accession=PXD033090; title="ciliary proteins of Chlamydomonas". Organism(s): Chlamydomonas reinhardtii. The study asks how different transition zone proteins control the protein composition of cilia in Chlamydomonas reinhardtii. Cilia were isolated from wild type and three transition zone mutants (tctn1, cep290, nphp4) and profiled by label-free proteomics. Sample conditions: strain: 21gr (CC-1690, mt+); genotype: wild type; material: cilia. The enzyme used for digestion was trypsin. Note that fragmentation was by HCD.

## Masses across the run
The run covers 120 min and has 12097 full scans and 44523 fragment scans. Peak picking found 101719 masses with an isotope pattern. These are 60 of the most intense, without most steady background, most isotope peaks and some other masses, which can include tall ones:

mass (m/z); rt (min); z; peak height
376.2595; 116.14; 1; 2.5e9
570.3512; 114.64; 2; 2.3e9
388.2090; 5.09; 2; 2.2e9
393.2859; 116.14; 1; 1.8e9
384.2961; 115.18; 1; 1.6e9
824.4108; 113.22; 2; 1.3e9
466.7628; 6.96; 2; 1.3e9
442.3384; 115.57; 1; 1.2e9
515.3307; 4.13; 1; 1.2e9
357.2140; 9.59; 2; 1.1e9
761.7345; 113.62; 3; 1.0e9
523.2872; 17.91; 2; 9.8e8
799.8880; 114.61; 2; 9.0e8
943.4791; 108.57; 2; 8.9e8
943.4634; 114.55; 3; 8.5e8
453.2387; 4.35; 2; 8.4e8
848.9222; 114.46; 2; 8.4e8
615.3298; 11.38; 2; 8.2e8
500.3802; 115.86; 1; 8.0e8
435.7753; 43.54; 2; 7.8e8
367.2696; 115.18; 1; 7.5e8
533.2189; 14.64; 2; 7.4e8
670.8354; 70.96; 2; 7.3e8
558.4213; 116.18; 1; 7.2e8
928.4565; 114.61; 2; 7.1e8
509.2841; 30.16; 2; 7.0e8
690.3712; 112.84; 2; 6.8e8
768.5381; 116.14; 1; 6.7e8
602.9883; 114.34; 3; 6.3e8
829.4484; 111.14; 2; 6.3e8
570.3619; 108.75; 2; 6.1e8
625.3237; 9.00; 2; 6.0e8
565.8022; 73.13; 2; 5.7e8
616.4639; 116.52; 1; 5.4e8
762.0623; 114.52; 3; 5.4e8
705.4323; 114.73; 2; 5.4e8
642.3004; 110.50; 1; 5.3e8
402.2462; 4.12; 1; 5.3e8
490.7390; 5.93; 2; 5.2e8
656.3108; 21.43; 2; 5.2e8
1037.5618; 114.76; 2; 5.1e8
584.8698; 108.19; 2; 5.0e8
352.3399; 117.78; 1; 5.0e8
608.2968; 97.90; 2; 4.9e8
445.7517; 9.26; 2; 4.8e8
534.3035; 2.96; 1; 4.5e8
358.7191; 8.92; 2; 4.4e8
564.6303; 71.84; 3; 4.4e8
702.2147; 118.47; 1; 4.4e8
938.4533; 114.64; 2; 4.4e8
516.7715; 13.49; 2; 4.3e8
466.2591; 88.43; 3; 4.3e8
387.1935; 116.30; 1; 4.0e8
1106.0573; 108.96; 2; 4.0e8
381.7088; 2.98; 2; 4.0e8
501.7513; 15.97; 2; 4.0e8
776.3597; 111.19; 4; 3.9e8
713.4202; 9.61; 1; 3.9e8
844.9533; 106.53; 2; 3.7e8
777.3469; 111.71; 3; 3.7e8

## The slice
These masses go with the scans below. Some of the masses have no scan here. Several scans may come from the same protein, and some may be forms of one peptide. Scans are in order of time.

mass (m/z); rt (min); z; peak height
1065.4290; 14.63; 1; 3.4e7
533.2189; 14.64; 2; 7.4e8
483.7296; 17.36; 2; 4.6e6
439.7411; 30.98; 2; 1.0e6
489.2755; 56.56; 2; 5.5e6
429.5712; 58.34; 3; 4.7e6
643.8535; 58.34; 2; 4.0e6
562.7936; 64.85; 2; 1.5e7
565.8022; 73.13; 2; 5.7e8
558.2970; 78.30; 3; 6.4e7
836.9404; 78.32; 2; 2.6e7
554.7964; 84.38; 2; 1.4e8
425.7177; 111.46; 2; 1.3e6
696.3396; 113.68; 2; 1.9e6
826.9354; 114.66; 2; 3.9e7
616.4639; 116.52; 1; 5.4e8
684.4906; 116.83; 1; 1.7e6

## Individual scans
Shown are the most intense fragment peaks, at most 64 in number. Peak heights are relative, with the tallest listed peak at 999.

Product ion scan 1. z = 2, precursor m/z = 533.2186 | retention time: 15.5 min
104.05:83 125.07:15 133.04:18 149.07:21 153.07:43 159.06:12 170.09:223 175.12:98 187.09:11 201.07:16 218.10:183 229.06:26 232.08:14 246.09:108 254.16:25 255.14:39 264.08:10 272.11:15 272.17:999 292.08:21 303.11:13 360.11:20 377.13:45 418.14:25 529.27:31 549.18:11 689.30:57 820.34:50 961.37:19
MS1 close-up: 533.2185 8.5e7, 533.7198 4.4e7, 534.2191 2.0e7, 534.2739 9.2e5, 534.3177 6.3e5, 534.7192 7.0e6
Ions assigned:
m/z 175.12: y1+ +R
m/z 272.17: y2+ +P
m/z 529.27: y5+ +AAD
m/z 689.30: y6+ +C(cam)
m/z 820.34: y7+ +M
m/z 246.09: b2+ +NM
m/z 377.13: b3+ +M
m/z 254.16: y2-H2O+
m/z 255.14: y2-NH3+
m/z 229.06: b2-NH3+
m/z 360.11: b3-NH3+
m/z 218.10: a2+
m/z 232.08: internal C(cam)A
m/z 264.08: internal MC(cam)-CO
m/z 292.08: internal MC(cam)
m/z 303.11: internal C(cam)AA
m/z 418.14: internal C(cam)AAD
m/z 104.05: M immonium
m/z 133.04: C(cam) immonium
Sequences that fit:
- NMMC(cam)AADPR, confident
Source protein: Tubulin beta-1/beta-2 chain (TUBB1, P04690)

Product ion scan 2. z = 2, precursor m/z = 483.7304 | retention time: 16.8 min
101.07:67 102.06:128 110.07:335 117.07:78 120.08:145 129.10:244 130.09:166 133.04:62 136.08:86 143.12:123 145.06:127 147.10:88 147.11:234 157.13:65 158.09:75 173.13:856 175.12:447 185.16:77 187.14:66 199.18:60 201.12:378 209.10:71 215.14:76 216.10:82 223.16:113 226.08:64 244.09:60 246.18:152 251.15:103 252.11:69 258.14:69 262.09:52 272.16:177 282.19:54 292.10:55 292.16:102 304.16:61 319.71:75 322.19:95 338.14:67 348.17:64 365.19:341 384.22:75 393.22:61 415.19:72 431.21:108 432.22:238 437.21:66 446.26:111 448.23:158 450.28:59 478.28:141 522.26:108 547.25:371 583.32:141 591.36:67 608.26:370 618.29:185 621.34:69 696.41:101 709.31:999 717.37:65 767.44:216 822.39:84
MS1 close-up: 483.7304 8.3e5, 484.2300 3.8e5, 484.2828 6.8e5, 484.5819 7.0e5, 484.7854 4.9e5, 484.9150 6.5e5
Ions assigned:
m/z 175.12: y1+ +R
m/z 448.23: y3+ +C(cam)L
m/z 608.26: y4+ +C(cam)
m/z 709.31: y5+ +T
m/z 822.39: y6+ +I
m/z 145.06: b2+ +SG
m/z 258.14: b3+ +I
m/z 158.09: y1-NH3+
m/z 431.21: y3-NH3+
m/z 117.07: a2+
m/z 272.16: internal GIT
m/z 133.04: C(cam) immonium
Sequences that fit:
- SGITC(cam)C(cam)LR, confident
Source protein: Tubulin beta-1/beta-2 chain (TUBB1, P04690)

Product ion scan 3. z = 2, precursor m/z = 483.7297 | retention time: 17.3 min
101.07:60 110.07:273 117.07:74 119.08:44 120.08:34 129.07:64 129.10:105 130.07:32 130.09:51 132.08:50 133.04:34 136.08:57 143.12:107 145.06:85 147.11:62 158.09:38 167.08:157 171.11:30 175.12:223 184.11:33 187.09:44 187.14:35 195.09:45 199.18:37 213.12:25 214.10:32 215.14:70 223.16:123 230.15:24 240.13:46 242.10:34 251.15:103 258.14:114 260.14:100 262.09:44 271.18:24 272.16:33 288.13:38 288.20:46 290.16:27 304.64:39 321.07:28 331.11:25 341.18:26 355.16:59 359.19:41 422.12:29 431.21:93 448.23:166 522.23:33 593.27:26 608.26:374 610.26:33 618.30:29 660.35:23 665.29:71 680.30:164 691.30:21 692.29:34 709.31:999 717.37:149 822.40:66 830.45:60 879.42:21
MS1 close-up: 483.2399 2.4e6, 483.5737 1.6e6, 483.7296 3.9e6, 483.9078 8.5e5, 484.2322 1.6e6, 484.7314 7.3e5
Same precursor as scan 2. The peaks in common include that scan's b2+, b3+, y1+, y3+, y4+, y5+ and y6+.
Ions assigned:
m/z 175.12: y1+ +R
m/z 288.20: y2+ +L
m/z 448.23: y3+ +C(cam)
m/z 608.26: y4+ +C(cam)
m/z 304.64: y4++
m/z 709.31: y5+ +T
m/z 355.16: y5++
m/z 822.40: y6+ +I
m/z 879.42: y7+ +G
m/z 145.06: b2+ +SG
m/z 258.14: b3+ +I
m/z 359.19: b4+ +T
m/z 158.09: y1-NH3+
m/z 271.18: y2-NH3+
m/z 431.21: y3-NH3+
m/z 691.30: y5-H2O+
m/z 692.29: y5-NH3+
m/z 240.13: b3-H2O+
m/z 341.18: b4-H2O+
m/z 117.07: a2+
m/z 230.15: a3+
m/z 143.12: internal GI-CO
m/z 171.11: internal GI
m/z 187.14: internal IT-CO
m/z 215.14: internal IT
m/z 262.09: internal TC(cam)
m/z 272.16: internal GIT
m/z 321.07: internal C(cam)C(cam)
m/z 422.12: internal TC(cam)C(cam)
m/z 133.04: C(cam) immonium
Sequences that fit:
- SGITC(cam)C(cam)LR, confident
Source protein: Tubulin beta-1/beta-2 chain (TUBB1, P04690)

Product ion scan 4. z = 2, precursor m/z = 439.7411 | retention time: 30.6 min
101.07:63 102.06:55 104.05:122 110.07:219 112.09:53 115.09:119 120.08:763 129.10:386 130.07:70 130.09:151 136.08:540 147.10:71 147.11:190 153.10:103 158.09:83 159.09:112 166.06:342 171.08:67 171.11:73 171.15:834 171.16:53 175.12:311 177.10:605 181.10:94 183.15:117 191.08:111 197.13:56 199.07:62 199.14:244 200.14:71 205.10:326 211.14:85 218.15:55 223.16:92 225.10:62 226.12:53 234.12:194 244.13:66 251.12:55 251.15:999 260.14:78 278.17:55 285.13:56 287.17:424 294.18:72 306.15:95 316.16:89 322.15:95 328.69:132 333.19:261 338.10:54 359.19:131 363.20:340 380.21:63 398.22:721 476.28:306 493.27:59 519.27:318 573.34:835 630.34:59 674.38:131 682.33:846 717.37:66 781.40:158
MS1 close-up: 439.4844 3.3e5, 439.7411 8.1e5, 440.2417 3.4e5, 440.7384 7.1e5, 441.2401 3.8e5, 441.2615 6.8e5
Ions assigned:
m/z 175.12: y1+ +R
m/z 363.20: y3+ +TS
m/z 476.28: y4+ +L
m/z 573.34: y5+ +P
m/z 287.17: y5++
m/z 674.38: y6+ +T
m/z 205.10: b2+ +GF
m/z 306.15: b3+ +T
m/z 158.09: y1-NH3+
m/z 278.17: y5-H2O++
m/z 328.69: y6-H2O++
m/z 177.10: a2+
m/z 112.09: R-NH3 immonium
m/z 120.08: F immonium
Sequences that fit:
- GFTPLTSR, confident
Source protein: Tubulin beta-1/beta-2 chain (TUBB1, P04690)

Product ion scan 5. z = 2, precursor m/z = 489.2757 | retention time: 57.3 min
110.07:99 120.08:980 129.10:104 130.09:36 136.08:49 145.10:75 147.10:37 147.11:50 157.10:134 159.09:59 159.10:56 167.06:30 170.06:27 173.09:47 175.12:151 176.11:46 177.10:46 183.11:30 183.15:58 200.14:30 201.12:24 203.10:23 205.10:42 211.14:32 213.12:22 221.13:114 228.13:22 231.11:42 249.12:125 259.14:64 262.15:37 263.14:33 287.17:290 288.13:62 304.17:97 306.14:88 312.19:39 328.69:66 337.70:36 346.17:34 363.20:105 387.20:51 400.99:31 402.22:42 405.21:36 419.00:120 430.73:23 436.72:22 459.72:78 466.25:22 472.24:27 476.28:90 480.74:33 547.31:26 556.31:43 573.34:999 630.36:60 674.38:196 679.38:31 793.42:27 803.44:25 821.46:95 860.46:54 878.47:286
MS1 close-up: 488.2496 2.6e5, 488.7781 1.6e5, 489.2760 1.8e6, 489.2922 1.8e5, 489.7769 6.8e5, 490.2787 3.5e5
Against scan 4, the neutral mass is about 99.07 Da heavier. The peaks in common include scan 4's y1+, y3+, y4+, y5+, y5++ and y6+. Shifted by that mass: scan 4's b2+ to 304.17 (b3+ here), b3+ to 405.21 (b4+ here).
Ions assigned:
m/z 175.12: y1+ +R
m/z 262.15: y2+ +S
m/z 363.20: y3+ +T
m/z 476.28: y4+ +L
m/z 573.34: y5+ +P
m/z 287.17: y5++
m/z 674.38: y6+ +T
m/z 337.70: y6++
m/z 821.46: y7+ +F
m/z 878.47: y8+ +G
m/z 157.10: b2+ +VG
m/z 304.17: b3+ +F
m/z 405.21: b4+ +T
m/z 346.17: y3-NH3+
m/z 556.31: y5-NH3+
m/z 328.69: y6-H2O++
m/z 402.22: y7-H2O++
m/z 860.46: y8-H2O+
m/z 430.73: y8-H2O++
m/z 387.20: b4-H2O+
m/z 129.10: a2+
m/z 177.10: internal GF-CO
m/z 183.15: internal PL-CO
m/z 205.10: internal GF
m/z 211.14: internal PL
m/z 221.13: internal FT-CO
m/z 231.11: internal FT-H2O
m/z 249.12: internal FT
m/z 288.13: internal GFT-H2O
m/z 306.14: internal GFT
m/z 312.19: internal TPL
m/z 120.08: F immonium
Sequences that fit:
- VGFTPLTSR, confident
Source protein: Tubulin beta-1/beta-2 chain (TUBB1, P04690)

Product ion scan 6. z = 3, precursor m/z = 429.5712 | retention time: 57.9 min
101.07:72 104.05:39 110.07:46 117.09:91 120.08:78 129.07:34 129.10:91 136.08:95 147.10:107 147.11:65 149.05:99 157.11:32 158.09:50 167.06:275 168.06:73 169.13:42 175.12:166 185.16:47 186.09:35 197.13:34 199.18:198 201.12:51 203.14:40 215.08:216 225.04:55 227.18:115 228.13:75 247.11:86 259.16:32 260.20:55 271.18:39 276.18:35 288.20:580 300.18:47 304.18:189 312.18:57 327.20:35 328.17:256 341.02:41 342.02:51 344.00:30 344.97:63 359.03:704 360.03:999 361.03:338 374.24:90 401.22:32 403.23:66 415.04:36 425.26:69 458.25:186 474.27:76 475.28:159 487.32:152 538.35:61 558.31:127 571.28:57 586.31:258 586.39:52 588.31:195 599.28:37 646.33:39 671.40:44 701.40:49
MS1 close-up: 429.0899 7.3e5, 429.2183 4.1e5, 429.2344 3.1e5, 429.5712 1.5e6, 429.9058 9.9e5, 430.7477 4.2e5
Ions assigned:
m/z 175.12: y1+ +R
m/z 288.20: y2+ +L
m/z 403.23: y3+ +D
m/z 474.27: y4+ +A
m/z 588.31: y5+ +N
m/z 701.40: y6+ +L
m/z 304.18: b2+ +RF
m/z 201.12: b3++ +P
m/z 458.25: b4+ +G
m/z 586.31: b5+ +Q
m/z 157.11: y1-H2O+
m/z 158.09: y1-NH3+
m/z 271.18: y2-NH3+
m/z 571.28: y5-NH3+
m/z 276.18: a2+
m/z 558.31: a5+
m/z 101.07: Q immonium
m/z 120.08: F immonium
Sequences that fit:
- RFPGQLNADLR, confident
Source protein: Tubulin beta-1/beta-2 chain (TUBB1, P04690)

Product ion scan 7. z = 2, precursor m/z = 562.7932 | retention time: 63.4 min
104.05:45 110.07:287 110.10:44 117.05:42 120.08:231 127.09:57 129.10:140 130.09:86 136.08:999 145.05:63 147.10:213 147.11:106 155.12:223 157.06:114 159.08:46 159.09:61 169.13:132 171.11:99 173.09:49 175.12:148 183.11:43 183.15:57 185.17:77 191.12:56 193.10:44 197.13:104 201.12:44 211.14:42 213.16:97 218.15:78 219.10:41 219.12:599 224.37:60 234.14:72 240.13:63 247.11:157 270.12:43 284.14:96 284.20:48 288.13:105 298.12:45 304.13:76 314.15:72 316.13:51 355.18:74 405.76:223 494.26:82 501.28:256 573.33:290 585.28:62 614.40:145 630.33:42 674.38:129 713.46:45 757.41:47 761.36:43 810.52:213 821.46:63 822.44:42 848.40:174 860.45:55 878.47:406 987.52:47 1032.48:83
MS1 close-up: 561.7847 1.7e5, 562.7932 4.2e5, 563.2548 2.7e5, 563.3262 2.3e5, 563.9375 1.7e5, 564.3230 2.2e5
Against scan 5, this peptide measures about 147.03 Da heavier. Recurring here: that scan's y1+, y5+, y6+, y7+ and y8+. Moved by the same mass: that scan's b2+ to 304.13 (b3+ here).
Ions assigned:
m/z 175.12: y1+ +R
m/z 573.33: y5+
m/z 674.38: y6+ +T
m/z 821.46: y7+ +F
m/z 878.47: y8+ +G
m/z 247.11: b2+ +M(ox)V
m/z 304.13: b3+ +G
m/z 183.11: b2-CH4SO+
m/z 240.13: b3-CH4SO+
m/z 219.12: a2+
m/z 104.05: M immonium
m/z 120.08: F immonium
Sequences that fit:
- M(ox)VGFTPLTSR, confident
Source protein: Tubulin beta-1/beta-2 chain (TUBB1, P04690)

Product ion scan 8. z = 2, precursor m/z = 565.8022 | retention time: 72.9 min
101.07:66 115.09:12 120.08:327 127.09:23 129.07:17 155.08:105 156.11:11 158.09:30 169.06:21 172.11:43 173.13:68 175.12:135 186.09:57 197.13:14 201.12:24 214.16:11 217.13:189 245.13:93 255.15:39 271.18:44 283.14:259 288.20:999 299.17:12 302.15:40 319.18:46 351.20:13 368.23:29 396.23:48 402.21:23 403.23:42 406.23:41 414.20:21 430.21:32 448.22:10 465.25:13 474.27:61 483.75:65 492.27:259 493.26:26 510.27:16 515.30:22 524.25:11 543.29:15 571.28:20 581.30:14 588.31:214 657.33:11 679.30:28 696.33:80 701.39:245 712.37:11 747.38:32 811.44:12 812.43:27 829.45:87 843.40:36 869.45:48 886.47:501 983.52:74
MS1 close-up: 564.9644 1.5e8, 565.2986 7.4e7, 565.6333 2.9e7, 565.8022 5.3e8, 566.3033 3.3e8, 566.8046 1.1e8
Relative to scan 6, the neutral mass is about 156.10 Da lighter. Recurring here: that scan's y1+, y2+, y3+, y4+, y5+ and y6+. Moved by the same mass: that scan's b4+ to 302.15 (b3+ here), b5+ to 430.21 (b4+ here).
Ions assigned:
m/z 175.12: y1+ +R
m/z 288.20: y2+ +L
m/z 403.23: y3+ +D
m/z 474.27: y4+ +A
m/z 588.31: y5+ +N
m/z 701.39: y6+ +L
m/z 351.20: y6++
m/z 829.45: y7+ +Q
m/z 886.47: y8+ +G
m/z 983.52: y9+ +P
m/z 492.27: y9++
m/z 245.13: b2+ +FP
m/z 302.15: b3+ +G
m/z 430.21: b4+ +Q
m/z 543.29: b5+ +L
m/z 657.33: b6+ +N
m/z 843.40: b8+ +AD
m/z 158.09: y1-NH3+
m/z 271.18: y2-NH3+
m/z 571.28: y5-NH3+
m/z 811.44: y7-H2O+
m/z 812.43: y7-NH3+
m/z 406.23: y7-H2O++
m/z 869.45: y8-NH3+
m/z 483.75: y9-NH3++
m/z 217.13: a2+
m/z 402.21: a4+
m/z 515.30: a5+
m/z 127.09: internal PG-CO
m/z 155.08: internal PG
m/z 186.09: internal GQ
m/z 283.14: internal PGQ
m/z 299.17: internal GQL
m/z 396.23: internal PGQL
m/z 414.20: internal LNAD
m/z 510.27: internal PGQLN
m/z 581.30: internal PGQLNA
m/z 101.07: Q immonium
m/z 120.08: F immonium
Sequences that fit:
- FPGQLNADLR, confident
Source protein: Tubulin beta-1/beta-2 chain (TUBB1, P04690)

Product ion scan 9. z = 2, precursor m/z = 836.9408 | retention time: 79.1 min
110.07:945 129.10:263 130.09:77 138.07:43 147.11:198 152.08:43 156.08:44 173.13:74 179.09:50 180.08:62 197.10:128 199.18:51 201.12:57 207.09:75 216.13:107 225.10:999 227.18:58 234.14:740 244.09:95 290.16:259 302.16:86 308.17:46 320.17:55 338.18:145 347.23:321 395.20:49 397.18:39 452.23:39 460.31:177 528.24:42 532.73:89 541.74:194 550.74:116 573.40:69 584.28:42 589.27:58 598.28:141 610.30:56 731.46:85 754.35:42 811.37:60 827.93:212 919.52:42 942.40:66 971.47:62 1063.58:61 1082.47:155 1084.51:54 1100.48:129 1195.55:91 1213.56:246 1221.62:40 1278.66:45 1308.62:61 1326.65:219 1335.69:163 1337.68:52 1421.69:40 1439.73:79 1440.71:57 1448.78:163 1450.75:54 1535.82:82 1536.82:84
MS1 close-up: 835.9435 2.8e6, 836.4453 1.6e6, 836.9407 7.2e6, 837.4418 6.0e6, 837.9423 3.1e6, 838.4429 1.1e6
Ions assigned:
m/z 147.11: y1+ +K
m/z 234.14: y2+ +S
m/z 347.23: y3+ +I
m/z 460.31: y4+ +L
m/z 573.40: y5+ +L
m/z 731.46: y7+ +GT
m/z 919.52: y9+ +GM
m/z 1063.58: y11+ +GS
m/z 1278.66: y14+ +GGT
m/z 1335.69: y15+ +G
m/z 1448.78: y16+ +L
m/z 225.10: b2+ +HS
m/z 338.18: b3+ +L
m/z 395.20: b4+ +G
m/z 452.23: b5+ +G
m/z 610.30: b7+ +GT
m/z 754.35: b9+ +GS
m/z 811.37: b10+ +G
m/z 1100.48: b13+ +MGT
m/z 550.74: b13++
m/z 1213.56: b14+ +L
m/z 1326.65: b15+ +L
m/z 1439.73: b16+ +I
m/z 129.10: y1-H2O+
m/z 130.09: y1-NH3+
m/z 216.13: y2-H2O+
m/z 207.09: b2-H2O+
m/z 320.17: b3-H2O+
m/z 397.18: b10-H2O++
m/z 1082.47: b13-H2O+
m/z 541.74: b13-H2O++
m/z 1195.55: b14-H2O+
m/z 598.28: b14-H2O++
m/z 1308.62: b15-H2O+
m/z 197.10: a2+
m/z 827.93: prec-H2O++
m/z 173.13: internal SL-CO
m/z 199.18: internal LL-CO
m/z 201.12: internal SL
m/z 227.18: internal LL
m/z 110.07: H immonium
Sequences that fit:
- HSLGGGTGSGMGTLLISK, confident
Source protein: Tubulin beta-1/beta-2 chain (TUBB1, P04690)

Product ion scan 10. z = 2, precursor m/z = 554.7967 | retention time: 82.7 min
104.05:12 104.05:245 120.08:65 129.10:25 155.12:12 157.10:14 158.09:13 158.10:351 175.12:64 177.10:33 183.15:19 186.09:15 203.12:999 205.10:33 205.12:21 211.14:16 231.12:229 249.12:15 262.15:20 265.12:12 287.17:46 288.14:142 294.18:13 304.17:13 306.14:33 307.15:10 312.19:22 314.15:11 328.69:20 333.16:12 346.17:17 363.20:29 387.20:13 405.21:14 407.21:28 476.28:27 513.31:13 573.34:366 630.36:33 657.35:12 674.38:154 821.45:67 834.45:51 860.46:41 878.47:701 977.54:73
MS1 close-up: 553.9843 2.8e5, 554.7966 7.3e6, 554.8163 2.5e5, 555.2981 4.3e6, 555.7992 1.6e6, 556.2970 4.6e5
Against scan 7, the neutral mass is about 15.99 Da lighter. Shared peaks include scan 7's y1+, y5+, y6+, y7+ and y8+. Moved by the same mass: scan 7's b2+ to 231.12, b3+ to 288.14.
Ions assigned:
m/z 175.12: y1+ +R
m/z 262.15: y2+ +S
m/z 363.20: y3+ +T
m/z 476.28: y4+ +L
m/z 573.34: y5+ +P
m/z 287.17: y5++
m/z 674.38: y6+ +T
m/z 821.45: y7+ +F
m/z 878.47: y8+ +G
m/z 977.54: y9+ +V
m/z 231.12: b2+ +MV
m/z 288.14: b3+ +G
m/z 346.17: y3-NH3+
m/z 657.35: y6-NH3+
m/z 328.69: y6-H2O++
m/z 860.46: y8-H2O+
m/z 203.12: a2+
m/z 129.10: internal VG-CO
m/z 157.10: internal VG
m/z 177.10: internal GF-CO
m/z 183.15: internal PL-CO
m/z 205.10: internal GF
m/z 211.14: internal PL
m/z 249.12: internal FT
m/z 294.18: internal TPL-H2O
m/z 304.17: internal VGF
m/z 306.14: internal GFT
m/z 312.19: internal TPL
m/z 405.21: internal VGFT
m/z 104.05: M immonium
m/z 120.08: F immonium
Sequences that fit:
- MVGFTPLTSR, confident
Source protein: Tubulin beta-1/beta-2 chain (TUBB1, P04690)

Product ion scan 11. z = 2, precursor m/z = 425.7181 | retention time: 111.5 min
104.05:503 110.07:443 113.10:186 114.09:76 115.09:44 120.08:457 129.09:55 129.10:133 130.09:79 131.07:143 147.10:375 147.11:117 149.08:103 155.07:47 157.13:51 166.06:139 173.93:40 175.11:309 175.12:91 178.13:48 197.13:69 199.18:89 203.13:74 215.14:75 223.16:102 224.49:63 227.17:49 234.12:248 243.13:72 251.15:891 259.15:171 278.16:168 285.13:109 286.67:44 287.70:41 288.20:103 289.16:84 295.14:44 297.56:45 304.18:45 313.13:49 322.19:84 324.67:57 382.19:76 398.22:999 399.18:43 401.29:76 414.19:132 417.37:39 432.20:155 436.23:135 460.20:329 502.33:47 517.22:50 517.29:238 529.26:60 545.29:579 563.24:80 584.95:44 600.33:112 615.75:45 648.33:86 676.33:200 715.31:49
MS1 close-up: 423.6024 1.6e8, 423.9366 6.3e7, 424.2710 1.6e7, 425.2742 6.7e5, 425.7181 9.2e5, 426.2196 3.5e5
Ions assigned:
m/z 175.11: y2+ +VG
m/z 251.15: b2+ +LH
m/z 398.22: b3+ +F
m/z 545.29: b4+ +F
m/z 676.33: b5+ +M
m/z 223.16: a2+
m/z 517.29: a4+
m/z 648.33: a5+
m/z 285.13: internal HF
m/z 295.14: internal FF
m/z 432.20: internal HFF
m/z 563.24: internal HFFM
m/z 104.05: M immonium
m/z 110.07: H immonium
m/z 120.08: F immonium
Sequences that fit:
- LHFFMVG, likely
Source protein: Tubulin beta-1/beta-2 chain (TUBB1, P04690), if the peptide is right

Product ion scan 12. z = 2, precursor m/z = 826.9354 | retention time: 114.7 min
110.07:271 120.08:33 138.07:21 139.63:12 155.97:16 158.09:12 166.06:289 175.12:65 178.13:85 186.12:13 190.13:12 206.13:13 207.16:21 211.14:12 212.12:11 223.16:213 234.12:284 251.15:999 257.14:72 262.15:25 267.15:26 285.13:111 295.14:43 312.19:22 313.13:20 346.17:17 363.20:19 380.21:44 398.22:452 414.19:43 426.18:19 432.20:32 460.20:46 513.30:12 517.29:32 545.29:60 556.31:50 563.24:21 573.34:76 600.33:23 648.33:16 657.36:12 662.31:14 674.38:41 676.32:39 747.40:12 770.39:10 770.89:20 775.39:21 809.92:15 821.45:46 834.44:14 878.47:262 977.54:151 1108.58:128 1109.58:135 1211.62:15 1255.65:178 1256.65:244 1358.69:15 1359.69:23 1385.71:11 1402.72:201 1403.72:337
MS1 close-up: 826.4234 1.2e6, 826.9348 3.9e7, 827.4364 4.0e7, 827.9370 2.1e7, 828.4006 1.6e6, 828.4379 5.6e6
Compared with scan 10, this peptide measures about 544.28 Da heavier. Shared peaks include that scan's y1+, y2+, y3+, y5+, y6+, y7+, y8+ and y9+. Moved by the same mass: that scan's b2+ to 775.39 (b6+ here).
Ions assigned:
m/z 175.12: y1+ +R
m/z 262.15: y2+ +S
m/z 363.20: y3+ +T
m/z 573.34: y5+ +PL
m/z 674.38: y6+ +T
m/z 821.45: y7+ +F
m/z 878.47: y8+ +G
m/z 977.54: y9+ +V
m/z 1108.58: y10+ +M
m/z 1255.65: y11+ +F
m/z 1402.72: y12+ +F
m/z 770.39: y13++ +H
m/z 251.15: b2+ +LH
m/z 398.22: b3+ +F
m/z 545.29: b4+ +F
m/z 676.32: b5+ +M
m/z 775.39: b6+ +V
m/z 158.09: y1-NH3+
m/z 346.17: y3-NH3+
m/z 556.31: y5-NH3+
m/z 657.36: y6-NH3+
m/z 380.21: b3-H2O+
m/z 223.16: a2+
m/z 517.29: a4+
m/z 648.33: a5+
m/z 747.40: a6+
m/z 211.14: internal PL
m/z 257.14: internal HF-CO
m/z 267.15: internal FF-CO
m/z 285.13: internal HF
m/z 295.14: internal FF
m/z 312.19: internal TPL
m/z 426.18: internal FFM
m/z 432.20: internal HFF
m/z 563.24: internal HFFM
m/z 110.07: H immonium
m/z 120.08: F immonium
m/z 1109.58: y10+ 13C
m/z 1256.65: y11+ 13C
m/z 1403.72: y12+ 13C
Sequences that fit:
- LHFFMVGFTPLTSR, confident
Source protein: Tubulin beta-1/beta-2 chain (TUBB1, P04690)

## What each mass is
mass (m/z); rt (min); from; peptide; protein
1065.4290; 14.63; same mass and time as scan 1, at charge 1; NMMC(cam)AADPR; TUBB1
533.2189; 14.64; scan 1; NMMC(cam)AADPR; TUBB1
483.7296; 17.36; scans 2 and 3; SGITC(cam)C(cam)LR; TUBB1
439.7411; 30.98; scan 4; GFTPLTSR; TUBB1
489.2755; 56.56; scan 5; VGFTPLTSR; TUBB1
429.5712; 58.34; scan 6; RFPGQLNADLR; TUBB1
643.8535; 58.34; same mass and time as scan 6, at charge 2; RFPGQLNADLR; TUBB1
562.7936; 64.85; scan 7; M(ox)VGFTPLTSR; TUBB1
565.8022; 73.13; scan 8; FPGQLNADLR; TUBB1
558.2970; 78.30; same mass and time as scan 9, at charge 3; HSLGGGTGSGMGTLLISK; TUBB1
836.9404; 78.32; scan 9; HSLGGGTGSGMGTLLISK; TUBB1
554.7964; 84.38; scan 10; MVGFTPLTSR; TUBB1
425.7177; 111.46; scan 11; LHFFMVG (uncertain); TUBB1, if the peptide is right
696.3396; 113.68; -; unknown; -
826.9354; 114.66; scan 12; LHFFMVGFTPLTSR; TUBB1
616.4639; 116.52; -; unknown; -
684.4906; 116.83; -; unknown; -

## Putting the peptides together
- Scans 1, 2, 3, 4, 5, 6, 7, 8, 9, 10 and 12: 9 peptides of Tubulin beta-1/beta-2 chain (TUBB1, P04690). These scans cover residues 137-154, 234-251, 263-276 and 298-306 of its 443 residues. Scan 11 may belong here too.